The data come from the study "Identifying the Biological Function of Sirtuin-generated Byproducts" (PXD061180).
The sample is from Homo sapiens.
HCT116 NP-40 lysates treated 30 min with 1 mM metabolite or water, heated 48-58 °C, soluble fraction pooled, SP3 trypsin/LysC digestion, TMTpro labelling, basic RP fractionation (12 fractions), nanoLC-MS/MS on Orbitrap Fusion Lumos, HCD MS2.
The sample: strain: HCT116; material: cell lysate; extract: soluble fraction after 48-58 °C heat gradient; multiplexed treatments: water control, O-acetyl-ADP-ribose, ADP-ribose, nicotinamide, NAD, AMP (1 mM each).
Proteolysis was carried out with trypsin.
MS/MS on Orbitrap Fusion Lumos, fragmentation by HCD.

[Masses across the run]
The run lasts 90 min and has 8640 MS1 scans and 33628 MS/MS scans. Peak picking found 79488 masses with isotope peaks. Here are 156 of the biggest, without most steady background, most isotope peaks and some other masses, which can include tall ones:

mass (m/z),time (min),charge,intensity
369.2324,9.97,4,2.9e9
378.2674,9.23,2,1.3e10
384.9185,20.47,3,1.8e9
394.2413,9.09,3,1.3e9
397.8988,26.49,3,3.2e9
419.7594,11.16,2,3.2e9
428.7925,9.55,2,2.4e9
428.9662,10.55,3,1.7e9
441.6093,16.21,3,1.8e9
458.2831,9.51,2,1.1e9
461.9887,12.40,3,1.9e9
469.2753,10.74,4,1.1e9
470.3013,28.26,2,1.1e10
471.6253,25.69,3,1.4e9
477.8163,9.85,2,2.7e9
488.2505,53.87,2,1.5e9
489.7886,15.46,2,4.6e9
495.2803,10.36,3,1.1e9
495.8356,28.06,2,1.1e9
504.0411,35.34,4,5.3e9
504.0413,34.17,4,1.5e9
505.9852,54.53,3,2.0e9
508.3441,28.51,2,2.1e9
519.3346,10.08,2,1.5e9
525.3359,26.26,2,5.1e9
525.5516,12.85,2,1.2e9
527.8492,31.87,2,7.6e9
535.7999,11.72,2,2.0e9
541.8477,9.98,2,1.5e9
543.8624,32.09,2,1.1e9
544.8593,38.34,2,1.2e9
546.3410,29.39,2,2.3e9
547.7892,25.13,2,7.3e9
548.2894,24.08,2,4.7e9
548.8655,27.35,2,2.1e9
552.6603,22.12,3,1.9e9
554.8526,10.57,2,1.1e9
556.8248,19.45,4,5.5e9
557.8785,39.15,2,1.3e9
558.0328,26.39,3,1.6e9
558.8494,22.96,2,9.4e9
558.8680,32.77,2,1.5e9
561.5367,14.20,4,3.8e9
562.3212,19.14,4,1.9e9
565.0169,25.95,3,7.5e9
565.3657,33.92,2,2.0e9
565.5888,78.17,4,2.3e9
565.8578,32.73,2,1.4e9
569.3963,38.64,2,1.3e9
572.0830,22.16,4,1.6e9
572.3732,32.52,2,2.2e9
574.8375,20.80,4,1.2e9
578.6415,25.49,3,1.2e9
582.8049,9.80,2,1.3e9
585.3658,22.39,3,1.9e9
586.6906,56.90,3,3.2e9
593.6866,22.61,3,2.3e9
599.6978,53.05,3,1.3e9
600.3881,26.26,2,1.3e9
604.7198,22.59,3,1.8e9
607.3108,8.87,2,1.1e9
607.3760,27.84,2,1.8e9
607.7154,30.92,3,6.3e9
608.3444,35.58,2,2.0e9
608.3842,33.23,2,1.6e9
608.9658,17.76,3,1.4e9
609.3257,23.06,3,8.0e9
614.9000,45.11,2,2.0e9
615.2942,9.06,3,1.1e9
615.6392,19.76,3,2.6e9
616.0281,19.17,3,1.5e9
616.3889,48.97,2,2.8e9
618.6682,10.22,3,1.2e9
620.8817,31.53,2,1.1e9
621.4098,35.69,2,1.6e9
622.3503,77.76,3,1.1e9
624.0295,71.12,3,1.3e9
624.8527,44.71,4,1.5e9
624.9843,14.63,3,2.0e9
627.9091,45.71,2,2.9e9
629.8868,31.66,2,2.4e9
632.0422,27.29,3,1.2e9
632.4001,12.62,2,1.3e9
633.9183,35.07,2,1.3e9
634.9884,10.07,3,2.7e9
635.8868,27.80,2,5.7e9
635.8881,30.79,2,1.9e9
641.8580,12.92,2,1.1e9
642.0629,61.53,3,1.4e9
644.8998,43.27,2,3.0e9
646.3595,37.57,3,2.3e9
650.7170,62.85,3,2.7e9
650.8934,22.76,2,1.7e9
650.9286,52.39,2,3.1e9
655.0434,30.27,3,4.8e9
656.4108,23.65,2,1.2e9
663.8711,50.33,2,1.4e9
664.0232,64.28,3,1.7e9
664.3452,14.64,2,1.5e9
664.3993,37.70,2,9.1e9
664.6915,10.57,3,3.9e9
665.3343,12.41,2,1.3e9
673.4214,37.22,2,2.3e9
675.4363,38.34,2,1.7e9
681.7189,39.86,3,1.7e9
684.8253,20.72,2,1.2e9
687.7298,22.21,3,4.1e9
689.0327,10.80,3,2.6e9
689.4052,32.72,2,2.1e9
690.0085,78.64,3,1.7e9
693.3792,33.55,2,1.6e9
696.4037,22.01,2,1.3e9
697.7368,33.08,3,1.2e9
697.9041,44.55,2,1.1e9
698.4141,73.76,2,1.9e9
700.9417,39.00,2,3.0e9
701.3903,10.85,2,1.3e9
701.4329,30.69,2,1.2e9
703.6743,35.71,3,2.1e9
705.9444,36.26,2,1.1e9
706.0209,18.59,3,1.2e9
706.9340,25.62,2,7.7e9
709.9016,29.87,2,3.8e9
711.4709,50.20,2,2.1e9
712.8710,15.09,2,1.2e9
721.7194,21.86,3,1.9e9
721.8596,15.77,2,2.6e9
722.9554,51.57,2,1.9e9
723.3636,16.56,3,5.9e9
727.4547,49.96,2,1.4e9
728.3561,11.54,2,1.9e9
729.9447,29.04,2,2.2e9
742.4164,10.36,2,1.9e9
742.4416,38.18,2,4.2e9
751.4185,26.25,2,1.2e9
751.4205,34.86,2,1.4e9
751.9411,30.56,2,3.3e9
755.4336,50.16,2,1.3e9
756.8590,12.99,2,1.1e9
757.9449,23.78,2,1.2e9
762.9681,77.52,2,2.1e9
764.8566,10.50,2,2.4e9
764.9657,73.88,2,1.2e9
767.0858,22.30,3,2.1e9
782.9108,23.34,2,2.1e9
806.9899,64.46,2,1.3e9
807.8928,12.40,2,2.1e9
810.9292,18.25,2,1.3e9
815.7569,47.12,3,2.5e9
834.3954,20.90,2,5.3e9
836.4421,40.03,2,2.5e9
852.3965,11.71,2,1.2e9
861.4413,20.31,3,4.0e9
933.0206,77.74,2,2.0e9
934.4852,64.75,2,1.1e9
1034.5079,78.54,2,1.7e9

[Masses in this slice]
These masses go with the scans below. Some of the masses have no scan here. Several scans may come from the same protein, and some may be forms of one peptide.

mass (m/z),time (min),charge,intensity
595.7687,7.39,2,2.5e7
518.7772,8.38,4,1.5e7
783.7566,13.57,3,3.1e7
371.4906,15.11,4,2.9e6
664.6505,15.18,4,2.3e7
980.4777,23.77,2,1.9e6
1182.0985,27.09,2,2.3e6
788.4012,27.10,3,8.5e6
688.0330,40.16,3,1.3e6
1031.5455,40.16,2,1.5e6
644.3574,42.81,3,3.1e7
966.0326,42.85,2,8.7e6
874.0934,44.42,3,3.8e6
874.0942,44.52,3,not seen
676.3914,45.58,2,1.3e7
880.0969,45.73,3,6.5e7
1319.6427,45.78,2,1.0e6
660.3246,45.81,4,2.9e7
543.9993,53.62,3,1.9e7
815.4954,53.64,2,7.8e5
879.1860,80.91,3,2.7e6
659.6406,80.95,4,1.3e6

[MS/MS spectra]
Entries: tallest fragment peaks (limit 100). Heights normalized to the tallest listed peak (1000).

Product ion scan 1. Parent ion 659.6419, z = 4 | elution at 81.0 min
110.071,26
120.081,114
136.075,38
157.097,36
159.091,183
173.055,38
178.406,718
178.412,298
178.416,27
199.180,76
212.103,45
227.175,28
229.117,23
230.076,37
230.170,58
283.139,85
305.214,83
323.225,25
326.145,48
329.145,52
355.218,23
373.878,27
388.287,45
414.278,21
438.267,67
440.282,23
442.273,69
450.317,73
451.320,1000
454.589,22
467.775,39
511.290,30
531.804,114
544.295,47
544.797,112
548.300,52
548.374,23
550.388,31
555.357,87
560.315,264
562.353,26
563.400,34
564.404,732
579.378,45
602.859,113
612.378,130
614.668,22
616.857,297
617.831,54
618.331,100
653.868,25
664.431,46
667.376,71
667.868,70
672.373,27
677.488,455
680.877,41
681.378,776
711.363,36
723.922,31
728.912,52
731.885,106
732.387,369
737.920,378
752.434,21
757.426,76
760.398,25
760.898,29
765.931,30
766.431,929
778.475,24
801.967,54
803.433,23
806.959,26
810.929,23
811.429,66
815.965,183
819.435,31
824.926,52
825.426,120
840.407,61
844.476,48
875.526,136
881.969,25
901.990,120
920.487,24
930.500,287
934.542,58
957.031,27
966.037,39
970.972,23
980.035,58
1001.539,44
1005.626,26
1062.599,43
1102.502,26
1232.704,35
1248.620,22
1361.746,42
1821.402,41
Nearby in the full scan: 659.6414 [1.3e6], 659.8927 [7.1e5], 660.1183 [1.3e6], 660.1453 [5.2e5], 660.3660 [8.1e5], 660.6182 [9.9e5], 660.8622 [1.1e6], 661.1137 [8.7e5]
Assigned peaks:
451.320 → y(1) +K[TMTpro]
564.404 → y(2) +L
677.488 → y(3) +L
1005.626 → y(7)
442.273 → b(1) +[TMTpro]-H
555.357 → b(2) +L
612.378 → b(3) +G
355.218 → b(4)^2 +P
934.542 → b(6) +PQ
467.775 → b(6)^2
1062.599 → b(7) +Q
531.804 → b(7)^2
560.315 → b(8)^2 +G
1232.704 → b(9) +L
616.857 → b(9)^2
1361.746 → b(10) +E
681.378 → b(10)^2
737.920 → b(11)^2 +L
766.431 → b(12)^2 +G
815.965 → b(13)^2 +V
844.476 → b(14)^2 +G
901.990 → b(15)^2 +D
930.500 → b(16)^2 +G
980.035 → b(17)^2 +V
778.475 → y(13)-H2O^2
672.373 → b(10)-H2O^2
728.912 → b(11)-H2O^2
757.426 → b(12)-H2O^2
806.959 → b(13)-H2O^2
414.278 → a(1)
157.097 → internal GV
173.055 → internal GD
199.180 → internal LL-CO
227.175 → internal LL
230.076 → internal GDG
329.145 → internal GVGD
110.071 → H immonium
305.214 → cleaved tag
Sequence: [TMTpro]-HLGPPQQGLELGVGDGVLLK[TMTpro]
Reliability: 99%
Close rivals: none found

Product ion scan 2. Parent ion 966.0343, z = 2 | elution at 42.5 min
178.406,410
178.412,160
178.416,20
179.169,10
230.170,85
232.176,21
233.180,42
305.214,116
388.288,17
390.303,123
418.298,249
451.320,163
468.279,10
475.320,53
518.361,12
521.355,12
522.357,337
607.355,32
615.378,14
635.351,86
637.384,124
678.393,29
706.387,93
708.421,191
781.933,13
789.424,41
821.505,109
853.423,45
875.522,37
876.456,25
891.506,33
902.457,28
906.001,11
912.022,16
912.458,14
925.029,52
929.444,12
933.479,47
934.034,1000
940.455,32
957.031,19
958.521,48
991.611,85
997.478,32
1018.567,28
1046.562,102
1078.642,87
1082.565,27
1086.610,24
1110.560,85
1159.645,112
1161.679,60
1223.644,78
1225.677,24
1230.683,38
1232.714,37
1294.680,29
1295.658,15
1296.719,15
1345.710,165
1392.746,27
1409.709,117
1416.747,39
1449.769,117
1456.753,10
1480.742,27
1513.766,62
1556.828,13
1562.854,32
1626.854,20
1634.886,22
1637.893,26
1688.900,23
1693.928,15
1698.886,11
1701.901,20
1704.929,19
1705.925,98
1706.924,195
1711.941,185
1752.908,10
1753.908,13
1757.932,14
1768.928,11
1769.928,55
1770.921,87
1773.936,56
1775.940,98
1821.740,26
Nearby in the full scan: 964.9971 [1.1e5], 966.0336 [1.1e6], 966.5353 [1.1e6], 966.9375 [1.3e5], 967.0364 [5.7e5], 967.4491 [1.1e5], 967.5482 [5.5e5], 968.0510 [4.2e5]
Assigned peaks:
451.320 → y(1) +K[TMTpro]
522.357 → y(2) +A
637.384 → y(3) +D
708.421 → y(4) +A
821.505 → y(5) +I
991.611 → y(7) +GL
1078.642 → y(8) +S
1225.677 → y(9) +M[Oxidation]
1296.719 → y(10) +A
1456.753 → y(11) +C[Carbamidomethyl]
1513.766 → y(12) +G
418.298 → b(1) +[TMTpro]-I
475.320 → b(2) +G
635.351 → b(3) +C[Carbamidomethyl]
706.387 → b(4) +A
853.423 → b(5) +M[Oxidation]
940.455 → b(6) +S
997.478 → b(7) +G
1110.560 → b(8) +L
1223.644 → b(9) +I
1294.680 → b(10) +A
1409.709 → b(11) +D
1480.742 → b(12) +A
1161.679 → y(9)-CH4SO
1232.714 → y(10)-CH4SO
1392.746 → y(11)-CH4SO
1449.769 → y(12)-CH4SO
789.424 → b(5)-CH4SO
876.456 → b(6)-CH4SO
933.479 → b(7)-CH4SO
1046.562 → b(8)-CH4SO
1159.645 → b(9)-CH4SO
1230.683 → b(10)-CH4SO
1345.710 → b(11)-CH4SO
1416.747 → b(12)-CH4SO
390.303 → a(1)
607.355 → a(3)
678.393 → a(4)
912.458 → a(6)
1082.565 → a(8)
934.034 → precursor-CH4SO^2
957.031 → precursor-H2O^2
305.214 → cleaved tag
Sequence: [TMTpro]-IGC[Carbamidomethyl]AM[Oxidation]SGLIADAK[TMTpro]
Reliability: 99%
Close rivals: none found

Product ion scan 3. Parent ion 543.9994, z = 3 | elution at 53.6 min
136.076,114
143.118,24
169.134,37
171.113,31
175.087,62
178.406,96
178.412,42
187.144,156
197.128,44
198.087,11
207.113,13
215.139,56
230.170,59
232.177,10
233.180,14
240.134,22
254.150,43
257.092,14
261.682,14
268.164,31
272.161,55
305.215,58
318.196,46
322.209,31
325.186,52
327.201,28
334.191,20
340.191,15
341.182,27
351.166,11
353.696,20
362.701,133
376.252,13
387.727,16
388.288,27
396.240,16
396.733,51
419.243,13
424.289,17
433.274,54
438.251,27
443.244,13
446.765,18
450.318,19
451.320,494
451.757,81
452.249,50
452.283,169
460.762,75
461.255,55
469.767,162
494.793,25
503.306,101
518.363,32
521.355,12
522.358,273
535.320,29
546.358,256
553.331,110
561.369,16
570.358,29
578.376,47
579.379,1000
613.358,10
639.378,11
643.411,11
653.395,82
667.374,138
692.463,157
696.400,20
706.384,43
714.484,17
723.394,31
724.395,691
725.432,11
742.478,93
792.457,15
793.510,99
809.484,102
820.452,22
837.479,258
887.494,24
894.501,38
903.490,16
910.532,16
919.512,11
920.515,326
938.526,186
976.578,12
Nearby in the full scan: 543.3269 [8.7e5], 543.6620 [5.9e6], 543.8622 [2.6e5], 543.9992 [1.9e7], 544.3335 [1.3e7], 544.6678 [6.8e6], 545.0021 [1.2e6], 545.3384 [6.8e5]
Assigned peaks:
451.320 → y(1) +K[TMTpro]
522.358 → y(2) +A
261.682 → y(2)^2
579.379 → y(3) +G
692.463 → y(4) +L
793.510 → y(5) +T
452.283 → b(1) +[TMTpro]-F
553.331 → b(2) +T
667.374 → b(3) +N
724.395 → b(4) +G
837.479 → b(5) +L
938.526 → b(6) +T
561.369 → y(3)-H2O
535.320 → b(2)-H2O
706.384 → b(4)-H2O
820.452 → b(5)-NH3
920.515 → b(6)-H2O
424.289 → a(1)
639.378 → a(3)
696.400 → a(4)
809.484 → a(5)
910.532 → a(6)
143.118 → internal GL-CO
171.113 → internal GL
187.144 → internal LT-CO
197.128 → internal LT-H2O
215.139 → internal LT
254.150 → internal GLT-H2O
272.161 → internal GLT
305.215 → cleaved tag
Sequence: [TMTpro]-FTNGLTLGAK[TMTpro]
Reliability: 99%
Close rivals: none found

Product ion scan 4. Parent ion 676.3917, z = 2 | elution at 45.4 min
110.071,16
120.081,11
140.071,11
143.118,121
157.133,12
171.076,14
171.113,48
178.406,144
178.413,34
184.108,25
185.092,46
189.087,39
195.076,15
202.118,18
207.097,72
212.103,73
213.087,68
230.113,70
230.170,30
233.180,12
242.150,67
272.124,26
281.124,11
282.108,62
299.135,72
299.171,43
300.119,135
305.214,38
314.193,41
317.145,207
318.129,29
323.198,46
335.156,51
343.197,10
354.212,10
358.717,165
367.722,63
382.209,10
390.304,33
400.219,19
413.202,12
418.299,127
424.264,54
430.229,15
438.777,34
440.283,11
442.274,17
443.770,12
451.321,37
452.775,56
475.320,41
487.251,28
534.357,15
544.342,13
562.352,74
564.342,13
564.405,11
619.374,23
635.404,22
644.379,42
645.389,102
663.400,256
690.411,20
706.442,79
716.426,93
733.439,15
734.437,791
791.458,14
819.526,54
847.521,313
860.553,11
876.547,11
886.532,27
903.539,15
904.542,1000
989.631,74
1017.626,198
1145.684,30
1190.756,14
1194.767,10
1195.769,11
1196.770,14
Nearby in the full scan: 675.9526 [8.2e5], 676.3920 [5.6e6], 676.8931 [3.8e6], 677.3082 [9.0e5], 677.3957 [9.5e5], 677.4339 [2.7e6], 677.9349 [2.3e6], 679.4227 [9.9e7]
Assigned peaks:
207.097 → y(2) +TS
335.156 → y(3) +Q
418.299 → b(1) +[TMTpro]-L
475.320 → b(2) +G
562.352 → b(3) +S
663.400 → b(4) +T
734.437 → b(5) +A
847.521 → b(6) +I
904.542 → b(7) +G
1017.626 → b(8) +I
1145.684 → b(9) +Q
189.087 → y(2)-H2O
317.145 → y(3)-H2O
318.129 → y(3)-NH3
430.229 → y(4)-H2O
487.251 → y(5)-H2O
544.342 → b(3)-H2O
645.389 → b(4)-H2O
716.426 → b(5)-H2O
886.532 → b(7)-H2O
390.304 → a(1)
534.357 → a(3)
635.404 → a(4)
706.442 → a(5)
819.526 → a(6)
876.547 → a(7)
989.631 → a(8)
143.118 → internal IG-CO
171.113 → internal IG
202.118 → internal QT-CO
212.103 → internal QT-H2O
230.113 → internal QT
242.150 → internal IQ
299.171 → internal GIQ
343.197 → internal IQT
400.219 → internal GIQT
305.214 → cleaved tag
Sequence: [TMTpro]-LGSTAIGIQTS
Reliability: 99%
Close rivals: none found

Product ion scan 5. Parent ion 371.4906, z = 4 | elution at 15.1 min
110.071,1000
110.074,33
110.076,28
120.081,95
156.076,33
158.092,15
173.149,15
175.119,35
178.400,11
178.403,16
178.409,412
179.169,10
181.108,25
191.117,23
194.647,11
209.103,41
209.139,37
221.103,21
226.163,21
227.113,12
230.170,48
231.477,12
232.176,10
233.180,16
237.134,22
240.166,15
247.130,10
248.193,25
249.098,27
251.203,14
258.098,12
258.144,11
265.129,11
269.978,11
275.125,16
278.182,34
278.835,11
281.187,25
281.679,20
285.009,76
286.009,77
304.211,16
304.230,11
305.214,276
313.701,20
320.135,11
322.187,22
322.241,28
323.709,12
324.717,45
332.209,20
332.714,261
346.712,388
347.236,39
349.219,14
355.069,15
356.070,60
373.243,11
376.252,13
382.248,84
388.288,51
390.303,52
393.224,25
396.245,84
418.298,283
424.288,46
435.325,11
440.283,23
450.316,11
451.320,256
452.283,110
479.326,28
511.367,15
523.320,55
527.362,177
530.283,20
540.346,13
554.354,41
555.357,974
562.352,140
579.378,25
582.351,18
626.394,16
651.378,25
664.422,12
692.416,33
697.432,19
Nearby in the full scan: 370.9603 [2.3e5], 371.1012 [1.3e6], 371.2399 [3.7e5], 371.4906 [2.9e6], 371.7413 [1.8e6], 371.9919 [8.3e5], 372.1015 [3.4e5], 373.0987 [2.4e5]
Assigned peaks:
451.320 → y(1) +K[TMTpro]
226.163 → y(1)^2
579.378 → y(2) +Q
418.298 → b(1) +[TMTpro]-L
555.357 → b(2) +H
278.182 → b(2)^2
692.416 → b(3) +H
346.712 → b(3)^2
231.477 → b(3)^3
396.245 → b(4)^2 +V
562.352 → y(2)-NH3
281.679 → y(2)-NH3^2
390.303 → a(1)
527.362 → a(2)
664.422 → a(3)
209.139 → internal HV-CO
237.134 → internal HV
247.130 → internal HH-CO
275.125 → internal HH
110.071 → H immonium
305.214 → cleaved tag
Sequence: [TMTpro]-LHHVLQK[TMTpro]
Reliability: 90%
Close rivals: none found

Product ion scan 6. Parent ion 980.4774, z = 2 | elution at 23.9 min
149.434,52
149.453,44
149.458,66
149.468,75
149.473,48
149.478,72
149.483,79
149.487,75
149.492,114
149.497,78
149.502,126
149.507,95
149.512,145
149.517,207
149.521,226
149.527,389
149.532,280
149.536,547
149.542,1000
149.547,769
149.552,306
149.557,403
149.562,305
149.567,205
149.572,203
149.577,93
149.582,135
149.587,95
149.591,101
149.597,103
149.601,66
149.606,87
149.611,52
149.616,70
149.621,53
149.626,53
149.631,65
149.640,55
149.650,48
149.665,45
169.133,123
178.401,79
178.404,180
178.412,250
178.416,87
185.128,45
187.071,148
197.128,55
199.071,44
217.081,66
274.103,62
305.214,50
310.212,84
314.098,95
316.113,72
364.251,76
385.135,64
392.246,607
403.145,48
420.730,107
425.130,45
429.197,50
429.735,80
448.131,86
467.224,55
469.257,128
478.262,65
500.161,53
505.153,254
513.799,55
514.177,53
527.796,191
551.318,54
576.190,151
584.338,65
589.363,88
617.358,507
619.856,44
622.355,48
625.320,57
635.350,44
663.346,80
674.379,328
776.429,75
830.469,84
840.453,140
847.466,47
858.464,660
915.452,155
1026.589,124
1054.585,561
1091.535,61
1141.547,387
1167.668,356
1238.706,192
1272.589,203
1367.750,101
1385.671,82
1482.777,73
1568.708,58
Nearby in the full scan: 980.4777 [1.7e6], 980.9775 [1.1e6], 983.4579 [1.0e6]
Assigned peaks:
1568.708 → y(16)
392.246 → b(1) +[TMTpro]-S
617.358 → b(3) +PQ
674.379 → b(4) +G
858.464 → b(6) +PS
1054.585 → b(8) +PV
1167.668 → b(9) +L
1238.706 → b(10) +A
1367.750 → b(11) +E
1482.777 → b(12) +D
187.071 → y(2)-H2O
840.453 → b(6)-H2O
364.251 → a(1)
589.363 → a(3)
830.469 → a(6)
1026.589 → a(8)
274.103 → internal SEG
310.212 → internal PVL
316.113 → internal AED
403.145 → internal AEDS
429.197 → internal LAED
467.224 → internal PQGPS
625.320 → internal PVLAED
305.214 → cleaved tag
Sequence: [TMTpro]-SPQGPSPVLAEDSEGEG
Reliability: 99%
Close rivals: none found

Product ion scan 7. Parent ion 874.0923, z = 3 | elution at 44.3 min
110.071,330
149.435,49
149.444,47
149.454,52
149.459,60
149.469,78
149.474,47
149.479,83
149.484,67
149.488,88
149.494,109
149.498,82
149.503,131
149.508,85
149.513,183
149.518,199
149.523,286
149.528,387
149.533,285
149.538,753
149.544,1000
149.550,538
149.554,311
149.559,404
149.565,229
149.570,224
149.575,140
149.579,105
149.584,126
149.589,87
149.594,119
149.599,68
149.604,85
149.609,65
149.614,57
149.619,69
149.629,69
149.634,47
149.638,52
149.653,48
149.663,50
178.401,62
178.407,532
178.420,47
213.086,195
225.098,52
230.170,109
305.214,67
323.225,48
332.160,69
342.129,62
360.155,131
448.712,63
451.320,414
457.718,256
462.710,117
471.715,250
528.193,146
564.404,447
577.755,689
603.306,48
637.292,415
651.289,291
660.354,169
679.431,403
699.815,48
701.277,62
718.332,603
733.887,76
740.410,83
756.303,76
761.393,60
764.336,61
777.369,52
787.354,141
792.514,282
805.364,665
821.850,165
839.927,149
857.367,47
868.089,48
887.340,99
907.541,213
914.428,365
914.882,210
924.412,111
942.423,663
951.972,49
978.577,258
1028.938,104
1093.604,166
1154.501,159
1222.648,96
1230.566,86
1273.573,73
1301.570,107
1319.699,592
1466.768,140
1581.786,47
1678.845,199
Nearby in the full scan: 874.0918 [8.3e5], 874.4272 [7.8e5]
Assigned peaks:
451.320 → y(1) +K[TMTpro]
564.404 → y(2) +L
679.431 → y(3) +D
792.514 → y(4) +I
907.541 → y(5) +D
978.577 → y(6) +A
1093.604 → y(7) +D
1222.648 → y(8) +E
1319.699 → y(9) +P
660.354 → y(9)^2
1466.768 → y(10) +F
733.887 → y(10)^2
1581.786 → y(11) +D
1678.845 → y(12) +P
839.927 → y(12)^2
951.972 → y(14)^2 +SH
603.306 → b(4)
718.332 → b(5) +D
805.364 → b(6) +S
942.423 → b(7) +H
471.715 → b(7)^2
1154.501 → b(9) +PD
577.755 → b(9)^2
1301.570 → b(10) +F
651.289 → b(10)^2
699.815 → b(11)^2 +P
764.336 → b(12)^2 +E
821.850 → b(13)^2 +D
857.367 → b(14)^2 +A
914.882 → b(15)^2 +D
1028.938 → b(17)^2 +ID
787.354 → b(6)-H2O
924.412 → b(7)-H2O
462.710 → b(7)-H2O^2
777.369 → a(6)
914.428 → a(7)
1273.573 → a(10)
868.089 → precursor-H2O^3
213.086 → internal PD
225.098 → internal SH
342.129 → internal PED
360.155 → internal PDF
528.193 → internal PEDAD
701.277 → internal PDFPED
110.071 → H immonium
305.214 → cleaved tag
Sequence: [TMTpro]-D[Dehydrated]GSGDSHPDFPEDADIDLK[TMTpro]
Reliability: 35%
Close rivals: [TMTpro]-DGSGD[Dehydrated]SHPDFPEDADIDLK[TMTpro] (prob. 25%); [TMTpro]-DGS[Dehydrated]GDSHPDFPEDADIDLK[TMTpro] (prob. 20%)

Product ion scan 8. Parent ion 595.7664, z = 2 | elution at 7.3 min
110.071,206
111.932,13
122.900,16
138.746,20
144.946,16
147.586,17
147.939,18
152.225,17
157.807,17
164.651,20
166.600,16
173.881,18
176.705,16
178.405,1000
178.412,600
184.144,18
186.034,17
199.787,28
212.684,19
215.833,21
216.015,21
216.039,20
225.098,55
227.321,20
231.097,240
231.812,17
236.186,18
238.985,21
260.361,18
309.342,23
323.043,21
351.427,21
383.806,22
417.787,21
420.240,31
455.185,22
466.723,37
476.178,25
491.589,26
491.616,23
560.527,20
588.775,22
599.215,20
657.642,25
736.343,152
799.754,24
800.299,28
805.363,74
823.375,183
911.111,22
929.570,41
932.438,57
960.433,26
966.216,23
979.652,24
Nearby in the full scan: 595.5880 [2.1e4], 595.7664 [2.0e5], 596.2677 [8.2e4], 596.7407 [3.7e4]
Assigned peaks:
231.097 → y(2) +PD
455.185 → y(4) +SH
420.240 → b(1) +[TMTpro]-D
736.343 → b(5)
823.375 → b(6) +S
960.433 → b(7) +H
805.363 → b(6)-H2O
932.438 → a(7)
110.071 → H immonium
Sequence: [TMTpro]-DGSGDSHPD
Reliability: 95%
Close rivals: none found

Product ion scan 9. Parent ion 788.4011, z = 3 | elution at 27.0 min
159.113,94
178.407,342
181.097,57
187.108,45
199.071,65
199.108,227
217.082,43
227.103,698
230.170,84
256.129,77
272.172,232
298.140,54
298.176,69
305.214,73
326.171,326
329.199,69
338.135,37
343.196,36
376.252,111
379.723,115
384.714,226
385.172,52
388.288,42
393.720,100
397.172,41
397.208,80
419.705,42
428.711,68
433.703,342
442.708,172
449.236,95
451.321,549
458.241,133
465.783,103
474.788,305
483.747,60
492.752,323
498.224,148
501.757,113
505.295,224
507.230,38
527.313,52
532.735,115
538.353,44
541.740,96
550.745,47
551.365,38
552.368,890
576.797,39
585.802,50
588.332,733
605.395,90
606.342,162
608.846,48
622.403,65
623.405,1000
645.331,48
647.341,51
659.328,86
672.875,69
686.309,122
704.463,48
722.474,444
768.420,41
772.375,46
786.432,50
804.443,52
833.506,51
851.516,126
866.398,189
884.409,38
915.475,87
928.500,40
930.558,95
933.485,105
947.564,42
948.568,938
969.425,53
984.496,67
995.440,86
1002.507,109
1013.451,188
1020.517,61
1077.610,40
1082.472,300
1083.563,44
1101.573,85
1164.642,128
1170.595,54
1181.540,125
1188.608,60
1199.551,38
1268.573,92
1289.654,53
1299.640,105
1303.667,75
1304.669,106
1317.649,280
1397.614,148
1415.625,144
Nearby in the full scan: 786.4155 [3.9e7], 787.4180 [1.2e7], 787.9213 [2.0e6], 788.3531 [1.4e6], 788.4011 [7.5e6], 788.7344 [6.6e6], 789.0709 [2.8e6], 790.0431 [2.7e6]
Assigned peaks:
451.321 → y(1) +K[TMTpro]
552.368 → y(2) +T
623.405 → y(3) +A
722.474 → y(4) +V
851.516 → y(5) +E
948.568 → y(6) +P
474.788 → y(6)^2
1077.610 → y(7) +E
1164.642 → y(8) +S
376.252 → b(1) +[TMTpro]-A
505.295 → b(2) +E
686.309 → b(3) +T[Phospho]
884.409 → b(5) +PT
1013.451 → b(6) +E
1199.551 → b(8) +SV
1415.625 → b(10) +SE
605.395 → y(3)-H2O
704.463 → y(4)-H2O
833.506 → y(5)-H2O
930.558 → y(6)-H2O
465.783 → y(6)-H2O^2
588.332 → b(3)-H3PO4
786.432 → b(5)-H3PO4
866.398 → b(5)-H2O
915.475 → b(6)-H3PO4
995.440 → b(6)-H2O
1002.507 → b(7)-H3PO4
1082.472 → b(7)-H2O
1101.573 → b(8)-H3PO4
1181.540 → b(8)-H2O
1188.608 → b(9)-H3PO4
1268.573 → b(9)-H2O
1317.649 → b(10)-H3PO4
1397.614 → b(10)-H2O
159.113 → internal SV-CO
181.097 → internal PT-H2O
187.108 → internal SV
199.071 → internal ES-H2O
199.108 → internal PT
217.082 → internal ES
227.103 → internal EP
326.171 → internal PEV
397.208 → internal PEVA
305.214 → cleaved tag
Sequence: [TMTpro]-AET[Phospho]PTESVSEPEVATK[TMTpro]
Reliability: 99%
Close rivals: none found

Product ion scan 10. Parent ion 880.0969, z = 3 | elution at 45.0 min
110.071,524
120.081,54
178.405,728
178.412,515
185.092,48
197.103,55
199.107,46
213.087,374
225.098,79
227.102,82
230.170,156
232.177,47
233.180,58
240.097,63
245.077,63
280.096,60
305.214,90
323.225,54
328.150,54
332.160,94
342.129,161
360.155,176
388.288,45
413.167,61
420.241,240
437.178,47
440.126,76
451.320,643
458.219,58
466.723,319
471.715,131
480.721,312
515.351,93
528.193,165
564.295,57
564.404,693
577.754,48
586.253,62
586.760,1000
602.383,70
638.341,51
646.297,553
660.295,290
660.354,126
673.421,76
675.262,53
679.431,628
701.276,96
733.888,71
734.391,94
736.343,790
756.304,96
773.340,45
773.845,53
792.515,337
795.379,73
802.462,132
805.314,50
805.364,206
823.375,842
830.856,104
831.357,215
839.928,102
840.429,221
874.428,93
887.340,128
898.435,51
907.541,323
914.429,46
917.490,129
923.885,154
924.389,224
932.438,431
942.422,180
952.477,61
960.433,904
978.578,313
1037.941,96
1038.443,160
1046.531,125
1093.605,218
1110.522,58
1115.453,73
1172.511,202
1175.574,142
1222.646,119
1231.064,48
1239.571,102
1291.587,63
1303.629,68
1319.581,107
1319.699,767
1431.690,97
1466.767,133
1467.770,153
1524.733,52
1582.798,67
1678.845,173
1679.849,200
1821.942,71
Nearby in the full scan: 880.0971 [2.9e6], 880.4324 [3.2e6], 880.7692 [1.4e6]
Relative to scan 8, the neutral mass is about 1447.75 Da heavier. Recurring here: that scan's b(1), b(5), b(6) and b(7). Shifted by that mass: that scan's y(2) to 1678.845 (y(12) here).
Assigned peaks:
451.320 → y(1) +K[TMTpro]
564.404 → y(2) +L
679.431 → y(3) +D
792.515 → y(4) +I
907.541 → y(5) +D
978.578 → y(6) +A
1093.605 → y(7) +D
1222.646 → y(8) +E
1319.699 → y(9) +P
660.354 → y(9)^2
1466.767 → y(10) +F
733.888 → y(10)^2
1678.845 → y(12) +PD
839.928 → y(12)^2
420.241 → b(1) +[TMTpro]-D
564.295 → b(3) +GS
736.343 → b(5) +GD
823.375 → b(6) +S
960.433 → b(7) +H
480.721 → b(7)^2
1172.511 → b(9) +PD
586.760 → b(9)^2
1319.581 → b(10) +F
660.295 → b(10)^2
773.340 → b(12)^2 +PE
830.856 → b(13)^2 +D
923.885 → b(15)^2 +AD
1037.941 → b(17)^2 +ID
805.364 → b(6)-H2O
942.422 → b(7)-H2O
471.715 → b(7)-H2O^2
577.754 → b(9)-H2O^2
795.379 → a(6)
932.438 → a(7)
1291.587 → a(10)
874.428 → precursor-NH3^3
185.092 → internal PD-CO
197.103 → internal SH-CO
199.107 → internal PE-CO
213.087 → internal PD
225.098 → internal SH
227.102 → internal PE
245.077 → internal ED
342.129 → internal PED
360.155 → internal PDF
413.167 → internal PEDA
437.178 → internal DSHP
528.193 → internal PEDAD
586.253 → internal PDFPE
701.276 → internal PDFPED
110.071 → H immonium
120.081 → F immonium
305.214 → cleaved tag
734.391 → y(10)^2 isotope
773.845 → b(12)^2 isotope
924.389 → b(15)^2 isotope
1038.443 → b(17)^2 isotope
1467.770 → y(10) isotope
1679.849 → y(12) isotope
Sequence: [TMTpro]-DGSGDSHPDFPEDADIDLK[TMTpro]
Reliability: 99%
Close rivals: none found

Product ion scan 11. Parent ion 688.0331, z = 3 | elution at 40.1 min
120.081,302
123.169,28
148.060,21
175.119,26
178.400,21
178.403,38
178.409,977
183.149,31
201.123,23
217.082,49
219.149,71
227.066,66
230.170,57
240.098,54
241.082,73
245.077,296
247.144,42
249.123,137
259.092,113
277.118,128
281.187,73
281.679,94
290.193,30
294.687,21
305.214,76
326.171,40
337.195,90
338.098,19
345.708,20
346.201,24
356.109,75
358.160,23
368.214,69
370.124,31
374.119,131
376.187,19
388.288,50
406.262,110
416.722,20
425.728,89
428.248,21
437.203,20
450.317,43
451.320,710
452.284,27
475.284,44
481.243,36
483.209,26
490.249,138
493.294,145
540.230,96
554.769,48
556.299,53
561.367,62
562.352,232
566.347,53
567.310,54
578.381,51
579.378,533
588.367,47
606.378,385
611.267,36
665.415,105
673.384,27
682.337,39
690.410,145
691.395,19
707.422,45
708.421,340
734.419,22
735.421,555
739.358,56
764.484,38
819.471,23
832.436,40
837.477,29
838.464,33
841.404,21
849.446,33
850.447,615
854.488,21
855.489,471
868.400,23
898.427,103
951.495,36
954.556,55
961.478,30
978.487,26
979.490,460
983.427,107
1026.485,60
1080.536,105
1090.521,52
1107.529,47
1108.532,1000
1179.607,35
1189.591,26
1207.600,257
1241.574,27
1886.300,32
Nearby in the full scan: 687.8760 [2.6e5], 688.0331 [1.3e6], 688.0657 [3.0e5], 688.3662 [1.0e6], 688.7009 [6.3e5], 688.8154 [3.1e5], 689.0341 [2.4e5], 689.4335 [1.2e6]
Assigned peaks:
451.320 → y(1) +K[TMTpro]
579.378 → y(2) +Q
290.193 → y(2)^2
708.421 → y(3) +E
855.489 → y(4) +F
428.248 → y(4)^2
954.556 → y(5) +V
406.262 → b(1) +[TMTpro]-T
493.294 → b(2) +S
606.378 → b(3) +L
735.421 → b(4) +E
850.447 → b(5) +D
979.490 → b(6) +E
1108.532 → b(7) +E
1207.600 → b(8) +V
561.367 → y(2)-H2O
562.352 → y(2)-NH3
281.679 → y(2)-NH3^2
690.410 → y(3)-H2O
691.395 → y(3)-NH3
345.708 → y(3)-H2O^2
346.201 → y(3)-NH3^2
837.477 → y(4)-H2O
838.464 → y(4)-NH3
475.284 → b(2)-H2O
588.367 → b(3)-H2O
832.436 → b(5)-H2O
961.478 → b(6)-H2O
1090.521 → b(7)-H2O
1189.591 → b(8)-H2O
578.381 → a(3)
707.422 → a(4)
951.495 → a(6)
1080.536 → a(7)
1179.607 → a(8)
201.123 → internal SL
217.082 → internal ED-CO
219.149 → internal VF-CO
227.066 → internal ED-H2O
241.082 → internal EE-H2O
245.077 → internal ED
247.144 → internal VF
249.123 → internal FE-CO
259.092 → internal EE
277.118 → internal FE
356.109 → internal EDE-H2O
358.160 → internal LED
374.119 → internal EDE
376.187 → internal EVF
120.081 → F immonium
305.214 → cleaved tag
Sequence: [TMTpro]-TSLEDEEVFEQK[TMTpro]
Reliability: 99%
Close rivals: none found

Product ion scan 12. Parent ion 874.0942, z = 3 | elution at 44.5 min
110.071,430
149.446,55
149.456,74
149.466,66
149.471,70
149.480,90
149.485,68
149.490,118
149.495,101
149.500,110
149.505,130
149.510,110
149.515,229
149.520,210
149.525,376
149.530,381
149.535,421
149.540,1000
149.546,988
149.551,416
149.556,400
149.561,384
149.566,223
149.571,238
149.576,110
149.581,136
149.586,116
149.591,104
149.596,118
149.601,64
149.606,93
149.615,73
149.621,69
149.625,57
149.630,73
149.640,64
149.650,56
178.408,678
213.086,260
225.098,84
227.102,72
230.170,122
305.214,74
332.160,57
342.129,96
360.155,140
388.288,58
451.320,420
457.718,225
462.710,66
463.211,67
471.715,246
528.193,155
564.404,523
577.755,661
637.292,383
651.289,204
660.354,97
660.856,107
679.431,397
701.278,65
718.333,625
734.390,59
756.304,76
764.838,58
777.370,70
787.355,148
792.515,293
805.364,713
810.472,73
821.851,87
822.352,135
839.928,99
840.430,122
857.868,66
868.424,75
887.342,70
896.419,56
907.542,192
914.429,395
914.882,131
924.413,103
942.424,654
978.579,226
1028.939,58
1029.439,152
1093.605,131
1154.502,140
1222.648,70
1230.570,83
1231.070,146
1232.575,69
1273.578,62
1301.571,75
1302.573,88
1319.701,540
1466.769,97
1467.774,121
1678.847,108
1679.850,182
Assigned peaks:
451.320 → y(1) +K[TMTpro]
564.404 → y(2) +L
679.431 → y(3) +D
792.515 → y(4) +I
907.542 → y(5) +D
978.579 → y(6) +A
1093.605 → y(7) +D
1222.648 → y(8) +E
1319.701 → y(9) +P
660.354 → y(9)^2
1466.769 → y(10) +F
1678.847 → y(12) +PD
839.928 → y(12)^2
718.333 → b(5)
805.364 → b(6) +S
942.424 → b(7) +H
471.715 → b(7)^2
1154.502 → b(9) +PD
577.755 → b(9)^2
1301.571 → b(10) +F
651.289 → b(10)^2
821.851 → b(13)^2 +PED
914.882 → b(15)^2 +AD
1028.939 → b(17)^2 +ID
787.355 → b(6)-H2O
924.413 → b(7)-H2O
462.710 → b(7)-H2O^2
777.370 → a(6)
914.429 → a(7)
1273.578 → a(10)
868.424 → precursor-NH3^3
342.129 → internal PED
360.155 → internal PDF
528.193 → internal PEDAD
701.278 → internal PDFPED
110.071 → H immonium
305.214 → cleaved tag
463.211 → b(7)-H2O^2 isotope
660.856 → y(9)^2 isotope
822.352 → b(13)^2 isotope
840.430 → y(12)^2 isotope
1302.573 → b(10) isotope
1467.774 → y(10) isotope
1679.850 → y(12) isotope
Sequence: [TMTpro]-D[Dehydrated]GSGDSHPDFPEDADIDLK[TMTpro]
Reliability: 35%
Close rivals: [TMTpro]-DGSGD[Dehydrated]SHPDFPEDADIDLK[TMTpro] (prob. 35%); [TMTpro]-DGS[Dehydrated]GDSHPDFPEDADIDLK[TMTpro] (prob. 20%)

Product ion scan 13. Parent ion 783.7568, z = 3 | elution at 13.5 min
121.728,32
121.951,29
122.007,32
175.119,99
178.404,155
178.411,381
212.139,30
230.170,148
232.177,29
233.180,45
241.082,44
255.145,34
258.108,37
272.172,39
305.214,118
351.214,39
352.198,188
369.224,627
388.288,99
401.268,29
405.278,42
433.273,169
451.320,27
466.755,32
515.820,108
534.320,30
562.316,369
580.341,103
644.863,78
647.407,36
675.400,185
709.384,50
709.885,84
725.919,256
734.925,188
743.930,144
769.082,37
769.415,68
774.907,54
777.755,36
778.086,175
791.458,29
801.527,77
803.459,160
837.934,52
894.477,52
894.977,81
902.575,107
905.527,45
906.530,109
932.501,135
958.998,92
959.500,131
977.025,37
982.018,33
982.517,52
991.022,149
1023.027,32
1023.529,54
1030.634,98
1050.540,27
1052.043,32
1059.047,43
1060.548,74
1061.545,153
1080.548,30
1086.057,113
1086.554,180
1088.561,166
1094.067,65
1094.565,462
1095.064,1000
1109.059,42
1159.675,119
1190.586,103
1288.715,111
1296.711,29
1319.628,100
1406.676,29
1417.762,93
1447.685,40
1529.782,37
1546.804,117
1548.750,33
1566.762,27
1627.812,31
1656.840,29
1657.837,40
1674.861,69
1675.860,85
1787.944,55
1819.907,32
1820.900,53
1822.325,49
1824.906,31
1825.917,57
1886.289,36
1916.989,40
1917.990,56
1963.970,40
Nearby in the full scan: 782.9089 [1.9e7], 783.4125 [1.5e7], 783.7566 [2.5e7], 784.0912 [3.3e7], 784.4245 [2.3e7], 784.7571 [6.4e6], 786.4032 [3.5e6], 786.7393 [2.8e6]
Assigned peaks:
175.119 → y(1) +R
272.172 → y(2) +P
369.224 → y(3) +P
801.527 → y(4) +K[TMTpro]
401.268 → y(4)^2
902.575 → y(5) +T
1030.634 → y(6) +Q
515.820 → y(6)^2
1159.675 → y(7) +E
580.341 → y(7)^2
1288.715 → y(8) +E
644.863 → y(8)^2
1417.762 → y(9) +E
709.384 → y(9)^2
1546.804 → y(10) +E
1674.861 → y(11) +Q
837.934 → y(11)^2
1787.944 → y(12) +L
894.477 → y(12)^2
1916.989 → y(13) +E
958.998 → y(13)^2
433.273 → b(1) +[TMTpro]-Q
562.316 → b(2) +E
675.400 → b(3) +L
803.459 → b(4) +Q
932.501 → b(5) +E
1061.545 → b(6) +E
1190.586 → b(7) +E
1319.628 → b(8) +E
1447.685 → b(9) +Q
991.022 → b(11)^2 +TK[TMTpro]
255.145 → y(2)-NH3
351.214 → y(3)-H2O
352.198 → y(3)-NH3
1529.782 → y(10)-NH3
1656.840 → y(11)-H2O
1657.837 → y(11)-NH3
982.018 → b(11)-H2O^2
982.517 → b(11)-NH3^2
405.278 → a(1)
534.320 → a(2)
647.407 → a(3)
777.755 → precursor-H2O^3
778.086 → precursor-NH3^3
258.108 → internal QE
791.458 → internal EQTK[TMTpro]
305.214 → cleaved tag
709.885 → y(9)^2 isotope
894.977 → y(12)^2 isotope
959.500 → y(13)^2 isotope
1675.860 → y(11) isotope
1917.990 → y(13) isotope
Sequence: [TMTpro]-QELQEEEEQTK[TMTpro]PPR
Reliability: 99%
Close rivals: none found

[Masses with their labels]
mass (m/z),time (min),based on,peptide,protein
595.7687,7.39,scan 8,[TMTpro]-DGSGDSHPD,PPID
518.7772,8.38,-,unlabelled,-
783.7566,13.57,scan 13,[TMTpro]-QELQEEEEQTK[TMTpro]PPR,LIG1
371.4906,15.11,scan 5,[TMTpro]-LHHVLQK[TMTpro],TRMU
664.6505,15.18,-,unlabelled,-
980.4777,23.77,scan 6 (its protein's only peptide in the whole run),[TMTpro]-SPQGPSPVLAEDSEGEG,RAD9A (rests on one peptide)
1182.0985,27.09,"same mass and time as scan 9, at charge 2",[TMTpro]-AET[Phospho]PTESVSEPEVATK[TMTpro],LIG1
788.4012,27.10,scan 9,[TMTpro]-AET[Phospho]PTESVSEPEVATK[TMTpro],LIG1
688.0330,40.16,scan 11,[TMTpro]-TSLEDEEVFEQK[TMTpro],TRMU
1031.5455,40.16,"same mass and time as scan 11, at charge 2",[TMTpro]-TSLEDEEVFEQK[TMTpro],TRMU
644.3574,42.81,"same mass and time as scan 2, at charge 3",[TMTpro]-IGC[Carbamidomethyl]AM[Oxidation]SGLIADAK[TMTpro],PSMA5
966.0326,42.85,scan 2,[TMTpro]-IGC[Carbamidomethyl]AM[Oxidation]SGLIADAK[TMTpro],PSMA5
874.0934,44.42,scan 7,[TMTpro]-D[Dehydrated]GSGDSHPDFPEDADIDLK[TMTpro] (site uncertain),PPID
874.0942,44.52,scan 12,[TMTpro]-D[Dehydrated]GSGDSHPDFPEDADIDLK[TMTpro] (site uncertain),PPID
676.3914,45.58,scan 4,[TMTpro]-LGSTAIGIQTS,PSMA5
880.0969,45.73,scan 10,[TMTpro]-DGSGDSHPDFPEDADIDLK[TMTpro],PPID
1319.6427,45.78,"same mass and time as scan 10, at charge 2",[TMTpro]-DGSGDSHPDFPEDADIDLK[TMTpro],PPID
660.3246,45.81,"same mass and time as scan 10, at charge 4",[TMTpro]-DGSGDSHPDFPEDADIDLK[TMTpro],PPID
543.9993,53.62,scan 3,[TMTpro]-FTNGLTLGAK[TMTpro],PFN2
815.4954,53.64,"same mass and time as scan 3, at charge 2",[TMTpro]-FTNGLTLGAK[TMTpro],PFN2
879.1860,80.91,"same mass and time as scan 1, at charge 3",[TMTpro]-HLGPPQQGLELGVGDGVLLK[TMTpro],LIG1
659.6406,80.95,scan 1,[TMTpro]-HLGPPQQGLELGVGDGVLLK[TMTpro],LIG1

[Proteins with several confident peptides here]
- Scans 1, 9 and 13: 3 peptides of DNA ligase 1 (LIG1, P18858). These scans cover residues 193-222 and 337-356 of its 919 residues.
- Scans 2 and 4: 2 peptides of Proteasome subunit alpha type-5 (PSMA5, P28066). These scans cover residues 33-43 and 74-86 of its 241 residues.
- Scans 5 and 11: 2 peptides of Mitochondrial tRNA-specific 2-thiouridylase 1 (TRMU, O75648). These scans cover residues 131-142 and 209-215 of its 421 residues.
- Scans 7, 8, 10 and 12: 2 peptides of Peptidyl-prolyl cis-trans isomerase D (PPID, Q08752). These scans cover residues 196-214 of its 370 residues.